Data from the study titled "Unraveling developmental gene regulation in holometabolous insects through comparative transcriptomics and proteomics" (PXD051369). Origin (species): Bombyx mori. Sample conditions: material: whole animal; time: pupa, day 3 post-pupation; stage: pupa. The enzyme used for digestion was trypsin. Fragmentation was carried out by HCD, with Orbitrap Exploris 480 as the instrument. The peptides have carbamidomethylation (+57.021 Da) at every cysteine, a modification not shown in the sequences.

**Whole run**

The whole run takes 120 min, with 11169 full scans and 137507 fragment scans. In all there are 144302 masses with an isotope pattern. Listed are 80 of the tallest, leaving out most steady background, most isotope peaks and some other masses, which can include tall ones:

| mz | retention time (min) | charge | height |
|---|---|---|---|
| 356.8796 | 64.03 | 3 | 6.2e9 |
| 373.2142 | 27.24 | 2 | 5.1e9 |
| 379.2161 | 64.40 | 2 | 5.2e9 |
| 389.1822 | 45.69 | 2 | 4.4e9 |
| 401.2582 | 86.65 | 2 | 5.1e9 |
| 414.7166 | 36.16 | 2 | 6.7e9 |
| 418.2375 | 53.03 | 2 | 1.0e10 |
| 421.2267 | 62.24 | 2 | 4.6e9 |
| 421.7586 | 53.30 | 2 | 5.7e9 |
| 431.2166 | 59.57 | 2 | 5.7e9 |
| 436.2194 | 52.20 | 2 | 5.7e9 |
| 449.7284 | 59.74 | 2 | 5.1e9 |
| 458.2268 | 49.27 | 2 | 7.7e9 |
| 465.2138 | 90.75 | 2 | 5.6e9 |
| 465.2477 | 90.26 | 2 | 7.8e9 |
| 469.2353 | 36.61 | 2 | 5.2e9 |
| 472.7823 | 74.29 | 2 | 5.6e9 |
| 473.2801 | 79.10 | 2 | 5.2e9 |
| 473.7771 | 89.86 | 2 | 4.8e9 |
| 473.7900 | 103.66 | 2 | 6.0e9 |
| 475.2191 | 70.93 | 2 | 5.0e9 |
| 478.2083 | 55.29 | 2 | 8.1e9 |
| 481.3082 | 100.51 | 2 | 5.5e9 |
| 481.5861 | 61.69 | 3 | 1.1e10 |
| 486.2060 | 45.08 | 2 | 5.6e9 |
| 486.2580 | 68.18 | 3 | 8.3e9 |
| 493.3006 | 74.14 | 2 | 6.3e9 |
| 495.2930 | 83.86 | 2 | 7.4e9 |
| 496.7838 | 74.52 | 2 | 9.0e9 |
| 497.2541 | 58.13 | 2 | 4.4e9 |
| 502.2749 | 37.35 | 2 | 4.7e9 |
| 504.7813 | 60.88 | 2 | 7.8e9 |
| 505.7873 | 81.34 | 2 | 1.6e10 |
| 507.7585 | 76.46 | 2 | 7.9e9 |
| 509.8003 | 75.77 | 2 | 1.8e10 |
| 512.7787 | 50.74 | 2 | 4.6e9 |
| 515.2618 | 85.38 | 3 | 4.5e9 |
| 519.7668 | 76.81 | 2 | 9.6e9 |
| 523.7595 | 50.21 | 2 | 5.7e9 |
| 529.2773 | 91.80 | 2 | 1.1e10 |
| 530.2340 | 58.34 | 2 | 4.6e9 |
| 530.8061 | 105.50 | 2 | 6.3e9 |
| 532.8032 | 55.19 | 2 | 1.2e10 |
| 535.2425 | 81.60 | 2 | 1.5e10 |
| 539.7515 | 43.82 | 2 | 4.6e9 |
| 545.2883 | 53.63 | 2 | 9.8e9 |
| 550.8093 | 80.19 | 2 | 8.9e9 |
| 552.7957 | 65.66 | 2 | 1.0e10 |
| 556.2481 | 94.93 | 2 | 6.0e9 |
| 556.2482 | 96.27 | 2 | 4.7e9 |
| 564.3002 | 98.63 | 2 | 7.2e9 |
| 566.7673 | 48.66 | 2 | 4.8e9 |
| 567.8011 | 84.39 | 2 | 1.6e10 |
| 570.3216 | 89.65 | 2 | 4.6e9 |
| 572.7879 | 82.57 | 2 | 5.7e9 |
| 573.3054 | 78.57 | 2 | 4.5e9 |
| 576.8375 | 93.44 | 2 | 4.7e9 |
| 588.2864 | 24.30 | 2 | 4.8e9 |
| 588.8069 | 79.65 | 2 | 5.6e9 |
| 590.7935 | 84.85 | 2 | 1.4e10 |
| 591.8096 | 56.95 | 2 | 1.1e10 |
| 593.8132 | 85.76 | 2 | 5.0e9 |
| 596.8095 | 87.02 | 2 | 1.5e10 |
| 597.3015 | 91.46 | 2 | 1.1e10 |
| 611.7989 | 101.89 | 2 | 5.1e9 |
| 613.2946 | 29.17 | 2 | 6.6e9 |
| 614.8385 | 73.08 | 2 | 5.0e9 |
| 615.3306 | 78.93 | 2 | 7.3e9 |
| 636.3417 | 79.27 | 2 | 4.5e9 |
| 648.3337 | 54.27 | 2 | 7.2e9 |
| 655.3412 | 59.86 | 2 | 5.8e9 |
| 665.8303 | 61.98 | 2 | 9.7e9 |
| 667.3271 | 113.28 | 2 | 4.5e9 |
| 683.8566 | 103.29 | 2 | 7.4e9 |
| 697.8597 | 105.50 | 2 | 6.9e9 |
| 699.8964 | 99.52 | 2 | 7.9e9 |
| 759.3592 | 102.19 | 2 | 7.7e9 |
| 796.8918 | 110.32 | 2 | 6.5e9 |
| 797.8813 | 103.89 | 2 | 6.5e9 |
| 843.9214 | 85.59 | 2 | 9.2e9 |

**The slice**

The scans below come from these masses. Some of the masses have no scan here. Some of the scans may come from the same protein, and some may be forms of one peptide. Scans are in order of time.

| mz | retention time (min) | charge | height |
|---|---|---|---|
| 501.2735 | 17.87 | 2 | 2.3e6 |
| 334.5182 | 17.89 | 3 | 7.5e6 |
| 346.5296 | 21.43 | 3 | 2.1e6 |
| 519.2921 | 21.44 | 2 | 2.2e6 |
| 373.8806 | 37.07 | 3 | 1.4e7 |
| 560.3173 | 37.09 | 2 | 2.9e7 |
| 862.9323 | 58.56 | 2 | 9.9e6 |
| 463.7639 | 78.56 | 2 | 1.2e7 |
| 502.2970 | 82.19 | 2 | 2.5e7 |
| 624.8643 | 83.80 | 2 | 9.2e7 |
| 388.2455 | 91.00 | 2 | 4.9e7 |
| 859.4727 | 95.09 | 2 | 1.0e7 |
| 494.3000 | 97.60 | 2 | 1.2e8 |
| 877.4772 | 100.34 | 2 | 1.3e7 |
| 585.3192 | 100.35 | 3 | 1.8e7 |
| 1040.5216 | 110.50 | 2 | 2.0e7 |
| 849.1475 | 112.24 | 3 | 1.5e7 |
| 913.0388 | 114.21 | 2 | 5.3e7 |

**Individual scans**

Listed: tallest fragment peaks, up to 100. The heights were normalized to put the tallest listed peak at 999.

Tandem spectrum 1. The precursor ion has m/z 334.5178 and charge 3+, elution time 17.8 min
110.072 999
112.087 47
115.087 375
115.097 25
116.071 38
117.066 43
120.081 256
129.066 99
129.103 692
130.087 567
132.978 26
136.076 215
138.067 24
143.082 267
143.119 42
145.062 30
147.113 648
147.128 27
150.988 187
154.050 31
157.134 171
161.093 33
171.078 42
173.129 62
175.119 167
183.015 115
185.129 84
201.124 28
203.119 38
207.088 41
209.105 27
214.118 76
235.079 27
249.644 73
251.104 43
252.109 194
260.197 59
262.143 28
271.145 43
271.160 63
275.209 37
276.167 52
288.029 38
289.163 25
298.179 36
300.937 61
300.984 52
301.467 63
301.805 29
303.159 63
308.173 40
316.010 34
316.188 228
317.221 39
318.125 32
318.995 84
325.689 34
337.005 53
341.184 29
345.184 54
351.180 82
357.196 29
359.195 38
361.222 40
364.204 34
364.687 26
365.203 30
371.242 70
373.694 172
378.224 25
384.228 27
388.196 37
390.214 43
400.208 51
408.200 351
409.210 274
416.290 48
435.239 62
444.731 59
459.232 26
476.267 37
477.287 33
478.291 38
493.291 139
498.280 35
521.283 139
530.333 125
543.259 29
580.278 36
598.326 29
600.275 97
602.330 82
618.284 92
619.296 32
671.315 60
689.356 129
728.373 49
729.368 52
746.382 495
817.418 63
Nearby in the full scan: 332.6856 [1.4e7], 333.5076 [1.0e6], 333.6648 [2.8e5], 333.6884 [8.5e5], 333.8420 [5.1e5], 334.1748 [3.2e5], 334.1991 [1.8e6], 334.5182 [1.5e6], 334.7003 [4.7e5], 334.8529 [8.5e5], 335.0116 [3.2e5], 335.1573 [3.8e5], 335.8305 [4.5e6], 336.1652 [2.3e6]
Hits: {"IAAGSSRPDK": "secure"}
Matched peaks:
112.087,Imm-R-NH3
129.103,y1-H2O
130.087,y1-NH3
147.113,y1
157.134,a2
185.129,b2
262.143,y2
341.184,y3-H2O
345.184,y6 2+
359.195,y3
364.687,y7-H2O 2+
373.694,y7 2+
388.196,internal GSSR
400.208,y8-H2O 2+
409.210,y8 2+
444.731,y9 2+
602.330,y5
689.356,y6
728.373,y7-H2O
746.382,y7
817.418,y8

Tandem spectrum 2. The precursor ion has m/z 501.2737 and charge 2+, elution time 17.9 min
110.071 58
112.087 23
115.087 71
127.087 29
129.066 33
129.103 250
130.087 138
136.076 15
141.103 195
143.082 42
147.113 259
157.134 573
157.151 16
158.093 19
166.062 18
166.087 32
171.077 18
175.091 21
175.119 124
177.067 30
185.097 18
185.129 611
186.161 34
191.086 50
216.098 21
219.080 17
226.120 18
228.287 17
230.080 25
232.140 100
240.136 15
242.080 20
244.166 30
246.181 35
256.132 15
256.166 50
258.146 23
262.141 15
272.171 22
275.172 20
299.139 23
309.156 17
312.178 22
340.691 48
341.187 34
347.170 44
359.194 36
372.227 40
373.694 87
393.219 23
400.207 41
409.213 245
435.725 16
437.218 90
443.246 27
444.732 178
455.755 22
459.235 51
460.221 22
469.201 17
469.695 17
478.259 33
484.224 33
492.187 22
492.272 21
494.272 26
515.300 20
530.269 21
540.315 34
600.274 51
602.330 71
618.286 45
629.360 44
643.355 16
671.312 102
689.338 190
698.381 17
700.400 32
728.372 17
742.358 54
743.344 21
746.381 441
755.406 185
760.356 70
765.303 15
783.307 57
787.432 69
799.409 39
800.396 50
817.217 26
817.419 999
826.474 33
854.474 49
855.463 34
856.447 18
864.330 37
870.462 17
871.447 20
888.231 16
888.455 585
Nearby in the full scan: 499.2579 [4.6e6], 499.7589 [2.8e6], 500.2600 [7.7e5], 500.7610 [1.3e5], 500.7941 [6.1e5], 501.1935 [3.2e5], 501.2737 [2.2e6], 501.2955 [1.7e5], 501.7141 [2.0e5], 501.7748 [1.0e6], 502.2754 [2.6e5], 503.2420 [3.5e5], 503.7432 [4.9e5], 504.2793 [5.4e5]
Same neutral mass as scan 1, at another charge and at about the same time. Shared peaks include that scan's y2, y3, y5, y7, y7 2+, y8, y8 2+ and y9 2+.
Hits: {"IAAGSSRPDK": "secure"}
Matched peaks:
112.087,Imm-R-NH3
115.087,internal AA-CO
129.066,internal AG
129.103,y1-H2O
130.087,y1-NH3
143.082,internal AA
147.113,y1
157.134,a2
185.129,b2
216.098,internal AGS
256.166,b3
262.141,y2
341.187,y3-H2O
359.194,y3
373.694,y7 2+
400.207,y8-H2O 2+
409.213,y8 2+
435.725,y9-H2O 2+
444.732,y9 2+
492.272,precursor-H2O 2+
515.300,y4
602.330,y5
643.355,b7
728.372,y7-H2O
746.381,y7
799.409,y8-H2O
800.396,y8-NH3
817.419,y8
888.455,y9

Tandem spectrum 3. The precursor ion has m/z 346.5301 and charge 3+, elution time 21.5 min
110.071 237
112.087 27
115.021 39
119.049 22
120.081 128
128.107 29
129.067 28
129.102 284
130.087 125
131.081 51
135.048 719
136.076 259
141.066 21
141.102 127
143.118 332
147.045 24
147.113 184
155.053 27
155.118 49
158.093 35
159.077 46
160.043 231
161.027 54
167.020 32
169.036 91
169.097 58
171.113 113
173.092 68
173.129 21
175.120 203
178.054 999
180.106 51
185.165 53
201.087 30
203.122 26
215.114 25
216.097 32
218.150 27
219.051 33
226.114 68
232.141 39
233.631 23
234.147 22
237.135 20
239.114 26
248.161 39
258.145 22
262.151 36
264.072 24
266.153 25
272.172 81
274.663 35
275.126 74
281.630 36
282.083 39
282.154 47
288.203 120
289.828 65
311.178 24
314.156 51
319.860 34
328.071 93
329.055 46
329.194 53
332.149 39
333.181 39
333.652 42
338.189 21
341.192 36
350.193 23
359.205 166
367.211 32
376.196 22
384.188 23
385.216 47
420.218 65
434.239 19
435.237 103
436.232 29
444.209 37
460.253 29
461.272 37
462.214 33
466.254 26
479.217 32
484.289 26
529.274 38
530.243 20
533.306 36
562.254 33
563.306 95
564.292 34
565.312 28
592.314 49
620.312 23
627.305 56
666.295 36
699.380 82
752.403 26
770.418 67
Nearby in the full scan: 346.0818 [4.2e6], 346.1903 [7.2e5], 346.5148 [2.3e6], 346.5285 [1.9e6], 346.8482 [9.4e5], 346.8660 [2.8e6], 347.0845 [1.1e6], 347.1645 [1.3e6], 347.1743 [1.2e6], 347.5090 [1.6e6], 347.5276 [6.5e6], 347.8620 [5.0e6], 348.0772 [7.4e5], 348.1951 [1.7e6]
Hits: {"AVPASQVHTK": "probable"}
Matched peaks:
110.071,Imm-H
129.102,y1-H2O
130.087,y1-NH3
143.118,a2
147.113,y1
171.113,b2
248.161,y2
289.828,y8 3+
341.192,y6-H2O 2+
350.193,y6 2+
367.211,y3-H2O
385.216,y3
434.239,y8 2+
484.289,y4
699.380,y6
752.403,y7-H2O
770.418,y7

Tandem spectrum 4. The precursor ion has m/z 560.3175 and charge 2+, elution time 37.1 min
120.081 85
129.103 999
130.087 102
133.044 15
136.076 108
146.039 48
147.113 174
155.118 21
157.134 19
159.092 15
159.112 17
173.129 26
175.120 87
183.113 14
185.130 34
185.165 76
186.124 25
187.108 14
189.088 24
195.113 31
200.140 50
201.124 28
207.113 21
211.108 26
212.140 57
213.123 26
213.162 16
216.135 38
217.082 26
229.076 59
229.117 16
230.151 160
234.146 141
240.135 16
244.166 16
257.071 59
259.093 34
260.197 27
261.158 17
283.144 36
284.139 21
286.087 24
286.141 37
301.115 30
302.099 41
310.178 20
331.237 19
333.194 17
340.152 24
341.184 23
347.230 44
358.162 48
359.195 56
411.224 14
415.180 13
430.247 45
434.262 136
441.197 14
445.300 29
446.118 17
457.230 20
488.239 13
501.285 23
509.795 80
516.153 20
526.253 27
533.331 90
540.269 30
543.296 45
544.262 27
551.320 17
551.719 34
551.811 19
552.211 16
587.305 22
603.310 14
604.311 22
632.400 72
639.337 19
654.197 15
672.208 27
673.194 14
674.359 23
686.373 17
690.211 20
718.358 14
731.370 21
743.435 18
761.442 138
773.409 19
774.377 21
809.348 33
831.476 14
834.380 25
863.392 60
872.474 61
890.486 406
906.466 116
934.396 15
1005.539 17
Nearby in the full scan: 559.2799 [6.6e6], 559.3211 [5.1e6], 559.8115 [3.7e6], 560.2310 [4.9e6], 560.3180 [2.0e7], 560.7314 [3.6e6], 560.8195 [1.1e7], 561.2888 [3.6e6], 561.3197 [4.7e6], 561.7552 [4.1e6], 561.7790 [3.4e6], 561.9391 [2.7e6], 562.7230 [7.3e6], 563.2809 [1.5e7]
Hits: {"TKEEVVSLSK": "secure"}
Matched peaks:
129.103,y1-H2O
130.087,y1-NH3
147.113,y1
212.140,b2-H2O
213.123,b2-NH3
216.135,y2-H2O
230.151,b2
234.146,y2
340.152,internal EEV-H2O
341.184,b3-H2O
347.230,y3
358.162,internal EEV
359.195,b3
434.262,y4
457.230,internal EEVV
488.239,b4
501.285,y9-NH3 2+
509.795,y9 2+
533.331,y5
551.811,precursor-NH3 2+
587.305,b5
632.400,y6
686.373,b6
743.435,y7-H2O
761.442,y7
773.409,b7
872.474,y8-H2O
890.486,y8

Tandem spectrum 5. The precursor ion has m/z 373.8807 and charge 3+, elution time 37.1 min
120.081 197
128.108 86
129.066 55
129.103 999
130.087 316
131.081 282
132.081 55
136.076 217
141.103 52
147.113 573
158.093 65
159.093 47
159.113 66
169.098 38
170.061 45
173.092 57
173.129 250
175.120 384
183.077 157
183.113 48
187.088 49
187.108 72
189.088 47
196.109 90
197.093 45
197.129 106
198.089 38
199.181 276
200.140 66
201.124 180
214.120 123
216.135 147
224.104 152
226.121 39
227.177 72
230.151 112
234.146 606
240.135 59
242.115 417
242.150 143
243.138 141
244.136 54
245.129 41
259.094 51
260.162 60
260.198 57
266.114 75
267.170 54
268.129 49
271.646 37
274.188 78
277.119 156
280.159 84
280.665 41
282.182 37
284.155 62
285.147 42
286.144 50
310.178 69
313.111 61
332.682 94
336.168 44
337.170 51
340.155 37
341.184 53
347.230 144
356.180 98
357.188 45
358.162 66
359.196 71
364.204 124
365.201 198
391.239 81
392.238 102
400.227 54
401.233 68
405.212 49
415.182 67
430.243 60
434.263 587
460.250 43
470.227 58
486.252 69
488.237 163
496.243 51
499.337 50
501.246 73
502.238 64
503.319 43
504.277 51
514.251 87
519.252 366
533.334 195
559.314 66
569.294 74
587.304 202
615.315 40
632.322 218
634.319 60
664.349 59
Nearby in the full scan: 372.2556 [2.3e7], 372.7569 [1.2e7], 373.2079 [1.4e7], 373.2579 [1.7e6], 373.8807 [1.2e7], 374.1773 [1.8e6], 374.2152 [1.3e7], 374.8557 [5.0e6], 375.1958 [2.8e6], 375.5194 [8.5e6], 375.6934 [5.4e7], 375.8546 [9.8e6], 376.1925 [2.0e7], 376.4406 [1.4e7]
The same neutral mass as scan 4, at another charge and at about the same time. Recurring here: scan 4's b3, b4, b5, y1, y2, y3, y4 and y5.
Hits: {"TKEEVVSLSK": "secure"}
Matched peaks:
129.103,y1-H2O
130.087,y1-NH3
147.113,y1
216.135,y2-H2O
230.151,b2
234.146,y2
267.170,y5 2+
341.184,b3-H2O
347.230,y3
358.162,internal EEV
359.196,b3
434.263,y4
470.227,b4-H2O
488.237,b4
533.334,y5
559.314,a5
569.294,b5-H2O
587.304,b5

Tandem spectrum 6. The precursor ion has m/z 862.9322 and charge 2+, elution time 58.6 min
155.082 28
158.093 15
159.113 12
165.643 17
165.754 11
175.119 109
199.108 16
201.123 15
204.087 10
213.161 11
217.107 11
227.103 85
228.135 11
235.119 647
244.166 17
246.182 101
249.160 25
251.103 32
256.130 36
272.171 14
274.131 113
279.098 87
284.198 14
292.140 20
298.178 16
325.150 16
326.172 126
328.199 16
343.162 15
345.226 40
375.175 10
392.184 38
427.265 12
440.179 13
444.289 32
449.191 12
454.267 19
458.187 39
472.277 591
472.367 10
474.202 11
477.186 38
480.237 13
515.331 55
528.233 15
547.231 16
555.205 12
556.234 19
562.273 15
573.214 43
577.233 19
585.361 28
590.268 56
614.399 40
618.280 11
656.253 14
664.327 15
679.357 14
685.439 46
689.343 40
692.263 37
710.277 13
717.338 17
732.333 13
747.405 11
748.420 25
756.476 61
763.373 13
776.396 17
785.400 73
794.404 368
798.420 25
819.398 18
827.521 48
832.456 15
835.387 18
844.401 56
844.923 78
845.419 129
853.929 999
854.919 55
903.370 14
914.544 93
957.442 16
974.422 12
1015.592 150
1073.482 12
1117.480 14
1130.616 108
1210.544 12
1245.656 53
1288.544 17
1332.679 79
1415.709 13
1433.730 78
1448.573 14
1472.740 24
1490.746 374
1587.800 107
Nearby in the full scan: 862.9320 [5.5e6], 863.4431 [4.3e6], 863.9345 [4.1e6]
Hits: {"HPGTSDDTSAAAVAVGLR": "secure"}
Matched peaks:
155.082,internal PG
158.093,y1-NH3
175.119,y1
217.107,b2-H2O
228.135,internal AVG
235.119,b2
256.130,internal PGT
274.131,b3-H2O
292.140,b3
328.199,y3-NH3
343.162,internal PGTS
345.226,y3
375.175,b4-H2O
427.265,y4-NH3
444.289,y4
458.187,internal PGTSD
515.331,y5
547.231,b12-H2O 2+
556.234,b12 2+
573.214,internal PGTSDD
577.233,b6-H2O
614.399,y6
685.439,y7
692.263,b7-H2O
710.277,b7
756.476,y8
785.400,y17-H2O 2+
794.404,y17 2+
827.521,y9
853.929,precursor-H2O 2+
914.544,y10
1015.592,y11
1130.616,y12
1210.544,b13
1245.656,y13
1332.679,y14
1415.709,y15-H2O
1433.730,y15
1472.740,y16-H2O
1490.746,y16
1587.800,y17
Probably co-isolated: IYCGNCYDAQFASR (2+, m/z 862.86): y6 679.357, y8 957.442, y9 1117.480, y11 1288.544, y12 1448.573

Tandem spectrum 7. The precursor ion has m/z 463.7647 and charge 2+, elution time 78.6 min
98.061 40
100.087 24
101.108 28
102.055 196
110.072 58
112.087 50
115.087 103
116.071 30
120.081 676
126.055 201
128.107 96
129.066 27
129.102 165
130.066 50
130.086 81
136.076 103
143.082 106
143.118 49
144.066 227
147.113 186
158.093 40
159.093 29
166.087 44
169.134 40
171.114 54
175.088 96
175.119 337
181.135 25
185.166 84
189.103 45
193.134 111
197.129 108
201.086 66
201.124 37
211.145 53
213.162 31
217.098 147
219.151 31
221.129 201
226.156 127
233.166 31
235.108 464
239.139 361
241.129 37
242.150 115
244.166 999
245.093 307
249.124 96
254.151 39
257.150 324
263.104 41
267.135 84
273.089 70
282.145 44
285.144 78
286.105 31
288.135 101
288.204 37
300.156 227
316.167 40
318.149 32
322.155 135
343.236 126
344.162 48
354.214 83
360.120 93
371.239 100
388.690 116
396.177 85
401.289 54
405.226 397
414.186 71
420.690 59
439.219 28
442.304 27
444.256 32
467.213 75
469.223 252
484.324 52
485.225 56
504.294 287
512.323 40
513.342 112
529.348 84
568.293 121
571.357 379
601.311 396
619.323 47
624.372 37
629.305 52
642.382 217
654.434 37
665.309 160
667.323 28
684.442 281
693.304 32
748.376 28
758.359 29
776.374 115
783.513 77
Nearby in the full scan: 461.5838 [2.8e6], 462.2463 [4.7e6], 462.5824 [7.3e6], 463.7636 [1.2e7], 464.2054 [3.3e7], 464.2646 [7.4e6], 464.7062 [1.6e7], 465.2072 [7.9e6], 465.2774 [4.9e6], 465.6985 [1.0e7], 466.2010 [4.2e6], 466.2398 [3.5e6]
Hits: {"(+42.01)-ELEAVVPK": "favoured"}
Matched peaks:
101.108,Imm-K
102.055,Imm-E
129.102,y1-H2O
130.086,y1-NH3
144.066,a1
147.113,y1
226.156,y2-H2O
244.166,y2
257.150,a2
267.135,b2-H2O
282.145,internal EAV-H2O
285.144,b2
300.156,internal EAV
343.236,y3
396.177,b3-H2O
414.186,b3
442.304,y4
467.213,b4-H2O
485.225,b4
513.342,y5
624.372,y6-H2O
642.382,y6

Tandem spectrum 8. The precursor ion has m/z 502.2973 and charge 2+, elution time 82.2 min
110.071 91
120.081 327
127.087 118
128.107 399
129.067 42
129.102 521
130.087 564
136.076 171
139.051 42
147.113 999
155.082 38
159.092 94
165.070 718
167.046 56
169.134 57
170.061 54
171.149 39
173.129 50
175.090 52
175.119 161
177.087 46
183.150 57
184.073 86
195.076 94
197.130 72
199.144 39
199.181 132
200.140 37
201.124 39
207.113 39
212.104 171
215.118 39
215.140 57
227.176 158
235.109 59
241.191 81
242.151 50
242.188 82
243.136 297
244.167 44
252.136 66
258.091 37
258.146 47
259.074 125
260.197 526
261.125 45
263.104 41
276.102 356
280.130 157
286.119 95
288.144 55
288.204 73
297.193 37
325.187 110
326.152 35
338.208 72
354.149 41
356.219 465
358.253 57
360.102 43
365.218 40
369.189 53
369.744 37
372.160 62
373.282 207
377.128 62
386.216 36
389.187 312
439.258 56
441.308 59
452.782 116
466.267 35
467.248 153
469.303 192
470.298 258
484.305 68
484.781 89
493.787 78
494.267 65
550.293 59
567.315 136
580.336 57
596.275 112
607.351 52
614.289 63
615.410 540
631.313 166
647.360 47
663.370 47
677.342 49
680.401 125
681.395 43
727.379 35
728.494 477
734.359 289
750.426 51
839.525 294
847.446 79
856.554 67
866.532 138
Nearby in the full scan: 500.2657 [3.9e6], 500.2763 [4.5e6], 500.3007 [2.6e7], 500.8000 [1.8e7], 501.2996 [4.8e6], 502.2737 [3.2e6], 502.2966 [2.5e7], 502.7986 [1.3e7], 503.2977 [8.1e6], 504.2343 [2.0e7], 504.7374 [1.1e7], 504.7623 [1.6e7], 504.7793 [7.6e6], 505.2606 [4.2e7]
Hits: {"M(+15.99)QLLEIIK": "secure"}
Matched peaks:
129.102,y1-H2O
130.087,y1-NH3
147.113,y1
212.104,b2-CH4SO
242.188,y2-H2O
258.091,b2-H2O
259.074,b2-NH3
260.197,y2
276.102,b2
325.187,b3-CH4SO
338.208,internal LLE-H2O
356.219,internal LLE
372.160,b3-NH3
373.282,y3
389.187,b3
469.303,internal LLEI
470.298,precursor-CH4SO 2+
493.787,precursor-NH3 2+
567.315,b5-CH4SO
614.289,b5-NH3
615.410,y5
631.313,b5
680.401,b6-CH4SO
728.494,y6
839.525,y7-NH3
856.554,y7

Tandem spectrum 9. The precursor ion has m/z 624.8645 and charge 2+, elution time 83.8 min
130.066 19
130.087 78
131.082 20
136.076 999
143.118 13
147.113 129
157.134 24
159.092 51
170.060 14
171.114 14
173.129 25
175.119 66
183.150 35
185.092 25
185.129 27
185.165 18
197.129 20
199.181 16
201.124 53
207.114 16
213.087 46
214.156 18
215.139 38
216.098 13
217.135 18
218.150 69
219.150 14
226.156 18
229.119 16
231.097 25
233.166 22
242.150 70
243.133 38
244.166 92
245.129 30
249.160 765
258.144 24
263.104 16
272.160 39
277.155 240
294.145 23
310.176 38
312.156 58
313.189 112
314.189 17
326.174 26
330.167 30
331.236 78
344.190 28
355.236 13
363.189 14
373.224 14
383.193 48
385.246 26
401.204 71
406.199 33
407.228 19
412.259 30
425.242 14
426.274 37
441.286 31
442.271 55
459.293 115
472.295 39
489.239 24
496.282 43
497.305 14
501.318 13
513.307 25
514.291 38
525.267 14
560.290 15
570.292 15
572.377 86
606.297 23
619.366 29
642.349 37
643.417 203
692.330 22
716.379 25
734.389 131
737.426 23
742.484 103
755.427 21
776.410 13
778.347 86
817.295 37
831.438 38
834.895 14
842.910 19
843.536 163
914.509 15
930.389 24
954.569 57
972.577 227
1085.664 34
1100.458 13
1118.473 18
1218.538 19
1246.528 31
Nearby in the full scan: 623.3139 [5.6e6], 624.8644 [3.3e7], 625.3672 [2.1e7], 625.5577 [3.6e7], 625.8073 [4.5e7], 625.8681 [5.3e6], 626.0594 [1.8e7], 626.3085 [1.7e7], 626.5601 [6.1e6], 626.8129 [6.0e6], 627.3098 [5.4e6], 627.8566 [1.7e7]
Hits: {"YLETVAIQIAK": "secure"}
Matched peaks:
130.087,y1-NH3
136.076,Imm-Y
143.118,internal VA-CO
147.113,y1
157.134,internal AI-CO
171.114,internal VA
185.129,internal AI
201.124,y2-NH3
213.087,internal ET-H2O
214.156,internal IQ-CO
215.139,internal LE-CO
218.150,y2
231.097,internal ET
242.150,internal IQ
243.133,internal LE
249.160,a2
272.160,internal TVA
277.155,b2
312.156,internal ETV-H2O
313.189,internal AIQ
330.167,internal ETV
331.236,y3
355.236,internal IQI
385.246,internal TVAI
401.204,internal ETVA
406.199,b3
412.259,internal VAIQ
426.274,internal AIQI
441.286,y4-H2O
442.271,y4-NH3
459.293,y4
489.239,b4-H2O
572.377,y5
643.417,y6
742.484,y7
843.536,y8
954.569,y9-H2O
972.577,y9
1085.664,y10
Probably co-isolated: KPFVFDPIGDEDREDITSQYK (4+, m/z 625.56): b2 226.156, y2 310.176, b3 373.224, b4 472.295, y4 525.267, b5 619.366, b6 734.389, b7 831.438

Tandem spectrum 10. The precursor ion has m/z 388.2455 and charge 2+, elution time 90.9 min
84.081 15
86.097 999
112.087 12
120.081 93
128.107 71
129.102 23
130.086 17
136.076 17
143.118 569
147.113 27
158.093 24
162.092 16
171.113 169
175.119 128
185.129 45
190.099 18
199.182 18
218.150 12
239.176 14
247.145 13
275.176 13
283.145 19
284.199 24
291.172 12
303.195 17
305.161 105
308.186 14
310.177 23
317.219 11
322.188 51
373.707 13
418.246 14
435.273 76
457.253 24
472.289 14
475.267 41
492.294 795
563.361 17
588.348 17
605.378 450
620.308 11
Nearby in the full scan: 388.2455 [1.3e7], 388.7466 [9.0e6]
Hits: {"GLIGLFR": "favoured"}
Matched peaks:
86.097,Imm-L/I
112.087,Imm-R-NH3
120.081,Imm-F
143.118,a2
158.093,y1-NH3
171.113,b2
175.119,y1
284.199,b3
303.195,y5 2+
305.161,y2-NH3
322.188,y2
418.246,y3-NH3
435.273,y3
475.267,y4-NH3
492.294,y4
588.348,y5-NH3
605.378,y5

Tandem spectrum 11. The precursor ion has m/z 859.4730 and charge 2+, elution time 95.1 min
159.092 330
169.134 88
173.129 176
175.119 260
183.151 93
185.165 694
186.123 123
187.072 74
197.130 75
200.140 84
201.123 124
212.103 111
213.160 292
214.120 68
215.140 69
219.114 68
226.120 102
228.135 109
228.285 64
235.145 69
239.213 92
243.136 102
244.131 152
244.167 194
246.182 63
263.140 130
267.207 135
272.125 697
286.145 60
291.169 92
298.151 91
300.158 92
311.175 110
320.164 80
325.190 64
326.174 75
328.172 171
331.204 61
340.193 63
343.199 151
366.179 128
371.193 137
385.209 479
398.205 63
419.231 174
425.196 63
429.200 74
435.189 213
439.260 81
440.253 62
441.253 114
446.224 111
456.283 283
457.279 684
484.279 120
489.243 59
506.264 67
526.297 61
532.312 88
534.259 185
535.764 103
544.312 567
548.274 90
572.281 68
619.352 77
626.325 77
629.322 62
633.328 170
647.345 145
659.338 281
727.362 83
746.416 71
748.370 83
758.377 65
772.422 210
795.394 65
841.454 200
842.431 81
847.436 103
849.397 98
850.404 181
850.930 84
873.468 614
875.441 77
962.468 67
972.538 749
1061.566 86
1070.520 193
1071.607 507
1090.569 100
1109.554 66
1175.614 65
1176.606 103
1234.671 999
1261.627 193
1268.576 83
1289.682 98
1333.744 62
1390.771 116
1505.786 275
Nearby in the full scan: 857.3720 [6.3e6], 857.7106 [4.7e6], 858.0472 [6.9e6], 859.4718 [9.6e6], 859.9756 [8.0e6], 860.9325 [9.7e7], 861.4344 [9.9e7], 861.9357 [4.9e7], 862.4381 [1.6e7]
Hits: {"LVN(+0.98)GVYVVTLDSPNVK": "secure"}
Matched peaks:
173.129,internal VT-CO
185.165,a2
186.123,internal NV-CO
197.130,internal TL-H2O
201.123,internal VT
212.103,internal PN
213.160,b2
214.120,internal NV
215.140,internal TL
235.145,internal VY-CO
246.182,y2
263.140,internal VY
272.125,internal VN(+0.98)G
311.175,internal PNV
320.164,internal GVY
343.199,y3-NH3
371.193,internal VN(+0.98)GV
385.209,b4
398.205,internal SPNV
419.231,internal GVYV
435.189,internal N(+0.98)GVY
440.253,y4-NH3
456.283,a5
457.279,y4
484.279,b5
526.297,y5-H2O
544.312,y5
647.345,b6
659.338,y6
746.416,b7
772.422,y7
873.468,y8
972.538,y9
1071.607,y10
1234.671,y11
1333.744,y12
1390.771,y13
1505.786,y14

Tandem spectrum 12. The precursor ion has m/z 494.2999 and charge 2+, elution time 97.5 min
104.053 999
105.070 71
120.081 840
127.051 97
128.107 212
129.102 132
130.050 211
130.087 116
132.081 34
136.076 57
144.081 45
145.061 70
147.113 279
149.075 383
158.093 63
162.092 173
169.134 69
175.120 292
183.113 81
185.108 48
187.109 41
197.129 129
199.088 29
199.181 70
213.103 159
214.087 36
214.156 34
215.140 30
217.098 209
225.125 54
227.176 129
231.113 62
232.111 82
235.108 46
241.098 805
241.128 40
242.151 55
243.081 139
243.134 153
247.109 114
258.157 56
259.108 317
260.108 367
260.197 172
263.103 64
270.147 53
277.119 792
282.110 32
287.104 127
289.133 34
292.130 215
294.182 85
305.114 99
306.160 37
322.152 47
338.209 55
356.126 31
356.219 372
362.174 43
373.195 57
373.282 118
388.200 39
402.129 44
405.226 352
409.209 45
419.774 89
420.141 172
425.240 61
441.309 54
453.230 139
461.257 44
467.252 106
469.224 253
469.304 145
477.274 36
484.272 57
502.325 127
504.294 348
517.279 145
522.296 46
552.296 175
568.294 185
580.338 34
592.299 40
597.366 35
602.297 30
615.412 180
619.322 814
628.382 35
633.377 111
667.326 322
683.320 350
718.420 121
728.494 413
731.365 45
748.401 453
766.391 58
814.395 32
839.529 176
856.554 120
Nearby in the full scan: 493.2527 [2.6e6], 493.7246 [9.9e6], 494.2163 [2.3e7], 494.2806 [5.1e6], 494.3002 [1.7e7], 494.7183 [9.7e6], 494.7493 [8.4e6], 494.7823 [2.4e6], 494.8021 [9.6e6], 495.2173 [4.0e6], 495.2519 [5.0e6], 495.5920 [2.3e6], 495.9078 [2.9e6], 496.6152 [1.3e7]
Against scan 8, the neutral mass is about 15.99 Da lighter. The peaks in common include scan 8's y1, y2, y3, y5, y6 and y7. Moved by the same mass: scan 8's b2 to 260.108, b3 to 373.195.
Hits: {"MQLLEIIK": "secure"}
Matched peaks:
104.053,Imm-M
129.102,y1-H2O
130.087,y1-NH3
147.113,y1
232.111,a2
243.081,b2-NH3
260.108,b2
260.197,y2
338.209,internal LLE-H2O
356.219,internal LLE
373.195,b3
373.282,y3
419.774,y7-H2O 2+
469.304,internal LLEI
502.325,y4
615.412,y5
728.494,y6
839.529,y7-NH3
856.554,y7

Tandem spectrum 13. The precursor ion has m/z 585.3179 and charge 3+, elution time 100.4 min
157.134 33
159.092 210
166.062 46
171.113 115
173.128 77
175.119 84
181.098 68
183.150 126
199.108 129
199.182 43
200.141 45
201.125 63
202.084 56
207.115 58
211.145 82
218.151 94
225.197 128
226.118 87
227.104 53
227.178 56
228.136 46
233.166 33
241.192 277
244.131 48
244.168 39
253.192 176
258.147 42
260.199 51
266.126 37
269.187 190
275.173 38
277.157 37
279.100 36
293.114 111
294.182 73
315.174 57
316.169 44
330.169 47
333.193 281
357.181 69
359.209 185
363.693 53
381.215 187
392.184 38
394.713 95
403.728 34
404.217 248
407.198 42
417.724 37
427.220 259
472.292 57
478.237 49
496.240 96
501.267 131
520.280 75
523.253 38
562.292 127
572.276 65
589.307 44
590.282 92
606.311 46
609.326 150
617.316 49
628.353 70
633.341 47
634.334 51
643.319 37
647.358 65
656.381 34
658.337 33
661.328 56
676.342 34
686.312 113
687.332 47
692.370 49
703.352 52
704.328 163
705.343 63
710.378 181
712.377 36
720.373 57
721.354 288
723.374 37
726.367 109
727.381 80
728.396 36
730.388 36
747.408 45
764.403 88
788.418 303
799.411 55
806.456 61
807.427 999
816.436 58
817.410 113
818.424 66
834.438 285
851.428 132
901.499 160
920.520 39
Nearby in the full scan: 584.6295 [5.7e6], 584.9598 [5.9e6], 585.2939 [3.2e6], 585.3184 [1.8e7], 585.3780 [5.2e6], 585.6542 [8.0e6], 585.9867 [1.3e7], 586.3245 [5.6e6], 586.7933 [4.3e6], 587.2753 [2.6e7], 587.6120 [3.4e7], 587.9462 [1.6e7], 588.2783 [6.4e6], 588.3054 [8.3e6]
Hits: {"DKYLSNLLPTLDYAK": "secure"}
Matched peaks:
200.141,y2-H2O
201.125,y2-NH3
218.151,y2
226.118,b2-H2O
227.104,b2-NH3
244.131,b2
330.169,internal TLD
381.215,y3
392.184,internal LDY
404.217,y7 2+
407.198,b3
417.724,b7 2+
427.220,internal PTLD
478.237,y4-H2O
496.240,y4
520.280,b4
589.307,b5-H2O
590.282,b5-NH3
609.326,y5
692.370,y6-H2O
703.352,b6-H2O
704.328,b6-NH3
710.378,y6
721.354,b6
747.408,y13-NH3 2+
807.427,y7
816.436,b7-H2O
817.410,b7-NH3
834.438,b7
920.520,y8

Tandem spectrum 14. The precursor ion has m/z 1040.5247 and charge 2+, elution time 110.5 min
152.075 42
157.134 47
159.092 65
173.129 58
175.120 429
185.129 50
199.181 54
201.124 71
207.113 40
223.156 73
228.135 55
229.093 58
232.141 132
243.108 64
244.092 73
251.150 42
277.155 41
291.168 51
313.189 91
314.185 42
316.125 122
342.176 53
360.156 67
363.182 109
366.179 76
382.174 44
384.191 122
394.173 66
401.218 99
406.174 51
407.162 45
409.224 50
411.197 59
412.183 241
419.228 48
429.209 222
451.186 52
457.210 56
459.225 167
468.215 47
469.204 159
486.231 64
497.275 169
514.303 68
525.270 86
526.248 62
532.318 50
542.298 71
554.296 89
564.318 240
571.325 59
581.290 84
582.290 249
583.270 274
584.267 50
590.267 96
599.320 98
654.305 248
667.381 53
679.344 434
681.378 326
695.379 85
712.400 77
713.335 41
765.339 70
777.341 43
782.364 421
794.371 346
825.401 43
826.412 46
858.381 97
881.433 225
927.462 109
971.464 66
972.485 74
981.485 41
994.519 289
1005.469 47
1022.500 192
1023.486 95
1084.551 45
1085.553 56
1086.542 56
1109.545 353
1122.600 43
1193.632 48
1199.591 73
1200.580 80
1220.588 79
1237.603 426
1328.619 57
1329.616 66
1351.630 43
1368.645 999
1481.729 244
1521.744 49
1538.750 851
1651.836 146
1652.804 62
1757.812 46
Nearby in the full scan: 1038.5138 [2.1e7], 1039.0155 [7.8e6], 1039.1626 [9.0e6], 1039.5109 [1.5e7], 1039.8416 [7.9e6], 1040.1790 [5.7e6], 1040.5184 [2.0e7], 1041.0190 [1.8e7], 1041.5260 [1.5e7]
Hits: {"ISGGNLGIMQDLVQAGYMGR": "secure"}
Matched peaks:
173.129,a2
175.120,y1
201.124,b2
228.135,internal NL
229.093,internal GGN
232.141,y2
244.092,internal QD
316.125,internal SGGN
342.176,internal GGNL
363.182,y3
401.218,a5
411.197,b5-H2O
412.183,b5-NH3
429.209,b5
514.303,a6
525.270,b6-NH3
526.248,y4
542.298,b6
571.325,a7
582.290,b7-NH3
583.270,y5
599.320,b7
654.305,y6
695.379,b8-NH3
712.400,b8
765.339,y7-NH3
782.364,y7
881.433,y8
994.519,y9
1109.545,y10
1220.588,y11-NH3
1237.603,y11
1351.630,y12-NH3
1368.645,y12
1481.729,y13
1538.750,y14
1651.836,y15

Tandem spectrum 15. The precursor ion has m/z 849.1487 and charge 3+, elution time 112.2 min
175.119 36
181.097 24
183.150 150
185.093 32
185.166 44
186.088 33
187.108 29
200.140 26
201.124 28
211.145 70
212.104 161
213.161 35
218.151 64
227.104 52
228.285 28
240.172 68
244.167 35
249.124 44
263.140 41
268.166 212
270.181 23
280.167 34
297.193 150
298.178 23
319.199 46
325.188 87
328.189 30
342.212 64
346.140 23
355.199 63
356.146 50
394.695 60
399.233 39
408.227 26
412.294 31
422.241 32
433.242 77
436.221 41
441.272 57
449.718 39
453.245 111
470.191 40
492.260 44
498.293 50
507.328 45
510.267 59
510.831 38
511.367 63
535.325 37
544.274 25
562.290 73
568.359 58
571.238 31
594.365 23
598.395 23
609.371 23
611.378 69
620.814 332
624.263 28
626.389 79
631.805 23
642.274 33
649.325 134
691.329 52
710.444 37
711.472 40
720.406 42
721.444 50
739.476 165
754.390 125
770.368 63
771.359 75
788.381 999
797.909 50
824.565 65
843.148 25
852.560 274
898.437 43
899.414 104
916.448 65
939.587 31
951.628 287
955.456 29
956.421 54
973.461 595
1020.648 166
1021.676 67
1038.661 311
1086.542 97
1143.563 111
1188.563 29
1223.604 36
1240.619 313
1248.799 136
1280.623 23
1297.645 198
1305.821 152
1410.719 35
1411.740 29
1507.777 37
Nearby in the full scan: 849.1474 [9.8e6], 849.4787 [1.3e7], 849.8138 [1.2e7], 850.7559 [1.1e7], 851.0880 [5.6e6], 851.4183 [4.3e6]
Hits: {"KLGIVDLLVSPLGPGLGQPEENTAK": "secure"}
Matched peaks:
183.150,internal PL-CO
185.093,internal SP
185.166,internal IV-CO
186.088,internal GQ
187.108,internal VS
200.140,y2-H2O
201.124,y2-NH3
211.145,internal PL
212.104,internal GPG
213.161,internal IV
218.151,y2
227.104,internal PE
268.166,internal PLG
270.181,internal GIV
280.167,internal SPL-H2O
298.178,internal SPL
319.199,y3
325.188,internal LGPG
328.189,internal IVD
355.199,internal SPLG
356.146,internal PEE
394.695,y7 2+
412.294,b4
422.241,internal PLGPG
433.242,y4
441.272,internal IVDL
449.718,y8-H2O 2+
453.245,internal PGLGQ
470.191,internal PEEN
510.831,b10-H2O 2+
511.367,b5
535.325,internal PLGPGL
544.274,y5-H2O
562.290,y5
568.359,b11 2+
571.238,internal PEENT
598.395,a6
620.814,y12 2+
626.389,b6
642.274,internal PEENTA
649.325,y13 2+
691.329,y6
721.444,b15-H2O 2+
739.476,b7
754.390,y15 2+
770.368,y7-H2O
771.359,y7-NH3
788.381,y7
797.909,y16 2+
824.565,a8
843.148,precursor-H2O 3+
852.560,b8
898.437,y8-H2O
899.414,y8-NH3
916.448,y8
951.628,b9
955.456,y9-H2O
973.461,y9
1020.648,b10-H2O
1038.661,b10
1086.542,y10
1143.563,y11
1223.604,y12-NH3
1240.619,y12
1248.799,b12
1280.623,y13-NH3
1297.645,y13
1305.821,b13
1410.719,y14
1507.777,y15

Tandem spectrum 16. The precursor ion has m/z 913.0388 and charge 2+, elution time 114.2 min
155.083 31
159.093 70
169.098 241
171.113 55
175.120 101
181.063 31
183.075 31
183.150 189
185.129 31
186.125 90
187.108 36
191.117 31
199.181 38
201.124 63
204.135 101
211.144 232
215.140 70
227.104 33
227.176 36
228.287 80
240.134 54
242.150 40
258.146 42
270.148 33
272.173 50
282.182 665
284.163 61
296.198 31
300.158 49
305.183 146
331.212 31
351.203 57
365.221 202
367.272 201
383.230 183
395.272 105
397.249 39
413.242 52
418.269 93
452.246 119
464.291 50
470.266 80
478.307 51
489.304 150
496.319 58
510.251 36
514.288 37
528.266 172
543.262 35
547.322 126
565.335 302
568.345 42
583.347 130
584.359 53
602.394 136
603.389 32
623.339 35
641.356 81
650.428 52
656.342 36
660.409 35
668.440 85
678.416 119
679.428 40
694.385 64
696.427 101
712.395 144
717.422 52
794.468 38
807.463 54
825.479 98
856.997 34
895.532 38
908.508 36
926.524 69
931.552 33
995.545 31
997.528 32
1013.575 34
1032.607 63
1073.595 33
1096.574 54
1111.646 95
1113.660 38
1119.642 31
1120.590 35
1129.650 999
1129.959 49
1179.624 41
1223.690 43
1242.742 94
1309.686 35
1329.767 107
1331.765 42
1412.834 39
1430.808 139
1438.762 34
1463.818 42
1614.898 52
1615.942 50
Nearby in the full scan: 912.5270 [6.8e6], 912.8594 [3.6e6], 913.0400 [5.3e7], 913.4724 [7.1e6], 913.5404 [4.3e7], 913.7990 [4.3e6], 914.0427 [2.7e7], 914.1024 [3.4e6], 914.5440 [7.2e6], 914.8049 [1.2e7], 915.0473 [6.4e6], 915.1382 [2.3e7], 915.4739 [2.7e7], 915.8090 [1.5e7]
Hits: {"LPALTSIPTTLDLALTGK": "secure"}
Matched peaks:
169.098,internal PA
183.150,a2
185.129,internal AL
186.125,y2-H2O
187.108,y2-NH3
201.124,internal SI
204.135,y2
211.144,b2
215.140,internal LT
282.182,b3
300.158,internal PTT
305.183,y3
367.272,a4
383.230,internal PALT
395.272,b4
413.242,internal IPTT
418.269,y4
470.266,internal PALTS
478.307,b5-H2O
489.304,y5
496.319,b5
528.266,internal PTTLD
565.335,y11 2+
583.347,b6
602.394,y6
641.356,internal PTTLDL
668.440,a7
678.416,b7-H2O
696.427,b7
717.422,y7
931.552,y9
1032.607,y10
1111.646,y11-H2O
1129.650,y11
1223.690,b12
1242.742,y12
1329.767,y13
1430.808,y14

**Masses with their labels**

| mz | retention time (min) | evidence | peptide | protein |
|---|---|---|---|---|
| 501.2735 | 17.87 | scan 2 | IAAGSSRPDK | Trifunctional enzyme subunit alpha, mitochondrial (Q2F686) |
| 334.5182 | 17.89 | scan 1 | IAAGSSRPDK | Trifunctional enzyme subunit alpha, mitochondrial (Q2F686) |
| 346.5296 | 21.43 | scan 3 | AVPASQVHTK | Trifunctional enzyme subunit alpha, mitochondrial (Q2F686) |
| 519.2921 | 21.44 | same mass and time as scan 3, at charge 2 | AVPASQVHTK | Trifunctional enzyme subunit alpha, mitochondrial (Q2F686) |
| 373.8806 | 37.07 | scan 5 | TKEEVVSLSK | Trifunctional enzyme subunit alpha, mitochondrial (Q2F686) |
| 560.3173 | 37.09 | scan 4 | TKEEVVSLSK | Trifunctional enzyme subunit alpha, mitochondrial (Q2F686) |
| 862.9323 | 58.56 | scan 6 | HPGTSDDTSAAAVAVGLR | Trifunctional enzyme subunit alpha, mitochondrial (Q2F686) |
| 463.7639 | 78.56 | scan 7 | (+42.01)-ELEAVVPK (uncertain) | Trifunctional enzyme subunit alpha, mitochondrial (Q2F686), if the peptide is right |
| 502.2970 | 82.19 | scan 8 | M(+15.99)QLLEIIK | Trifunctional enzyme subunit alpha, mitochondrial (Q2F686) |
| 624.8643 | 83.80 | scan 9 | YLETVAIQIAK | Trifunctional enzyme subunit alpha, mitochondrial (Q2F686) |
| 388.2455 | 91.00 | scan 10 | GLIGLFR (uncertain) | Trifunctional enzyme subunit alpha, mitochondrial (Q2F686), if the peptide is right |
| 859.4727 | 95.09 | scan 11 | LVN(+0.98)GVYVVTLDSPNVK | Trifunctional enzyme subunit alpha, mitochondrial (Q2F686) |
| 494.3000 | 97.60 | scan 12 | MQLLEIIK | Trifunctional enzyme subunit alpha, mitochondrial (Q2F686) |
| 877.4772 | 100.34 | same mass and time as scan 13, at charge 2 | DKYLSNLLPTLDYAK | Trifunctional enzyme subunit alpha, mitochondrial (Q2F686) |
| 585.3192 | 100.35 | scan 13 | DKYLSNLLPTLDYAK | Trifunctional enzyme subunit alpha, mitochondrial (Q2F686) |
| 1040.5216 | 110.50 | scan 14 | ISGGNLGIMQDLVQAGYMGR | Trifunctional enzyme subunit alpha, mitochondrial (Q2F686) |
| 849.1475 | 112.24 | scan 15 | KLGIVDLLVSPLGPGLGQPEENTAK | Trifunctional enzyme subunit alpha, mitochondrial (Q2F686) |
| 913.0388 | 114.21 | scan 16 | LPALTSIPTTLDLALTGK | Trifunctional enzyme subunit alpha, mitochondrial (Q2F686) |

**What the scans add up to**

- Scans 1, 2, 3, 4, 5, 6, 8, 9, 11, 12, 13, 14, 15 and 16: 11 peptides of Trifunctional enzyme subunit alpha, mitochondrial (692820, Q2F686). These scans cover residues 30-39, 42-57, 109-118, 185-202, 211-246, 421-435, 482-491, 504-529 and 609-628 of its 762 residues. Scans 7 and 10 may belong here too.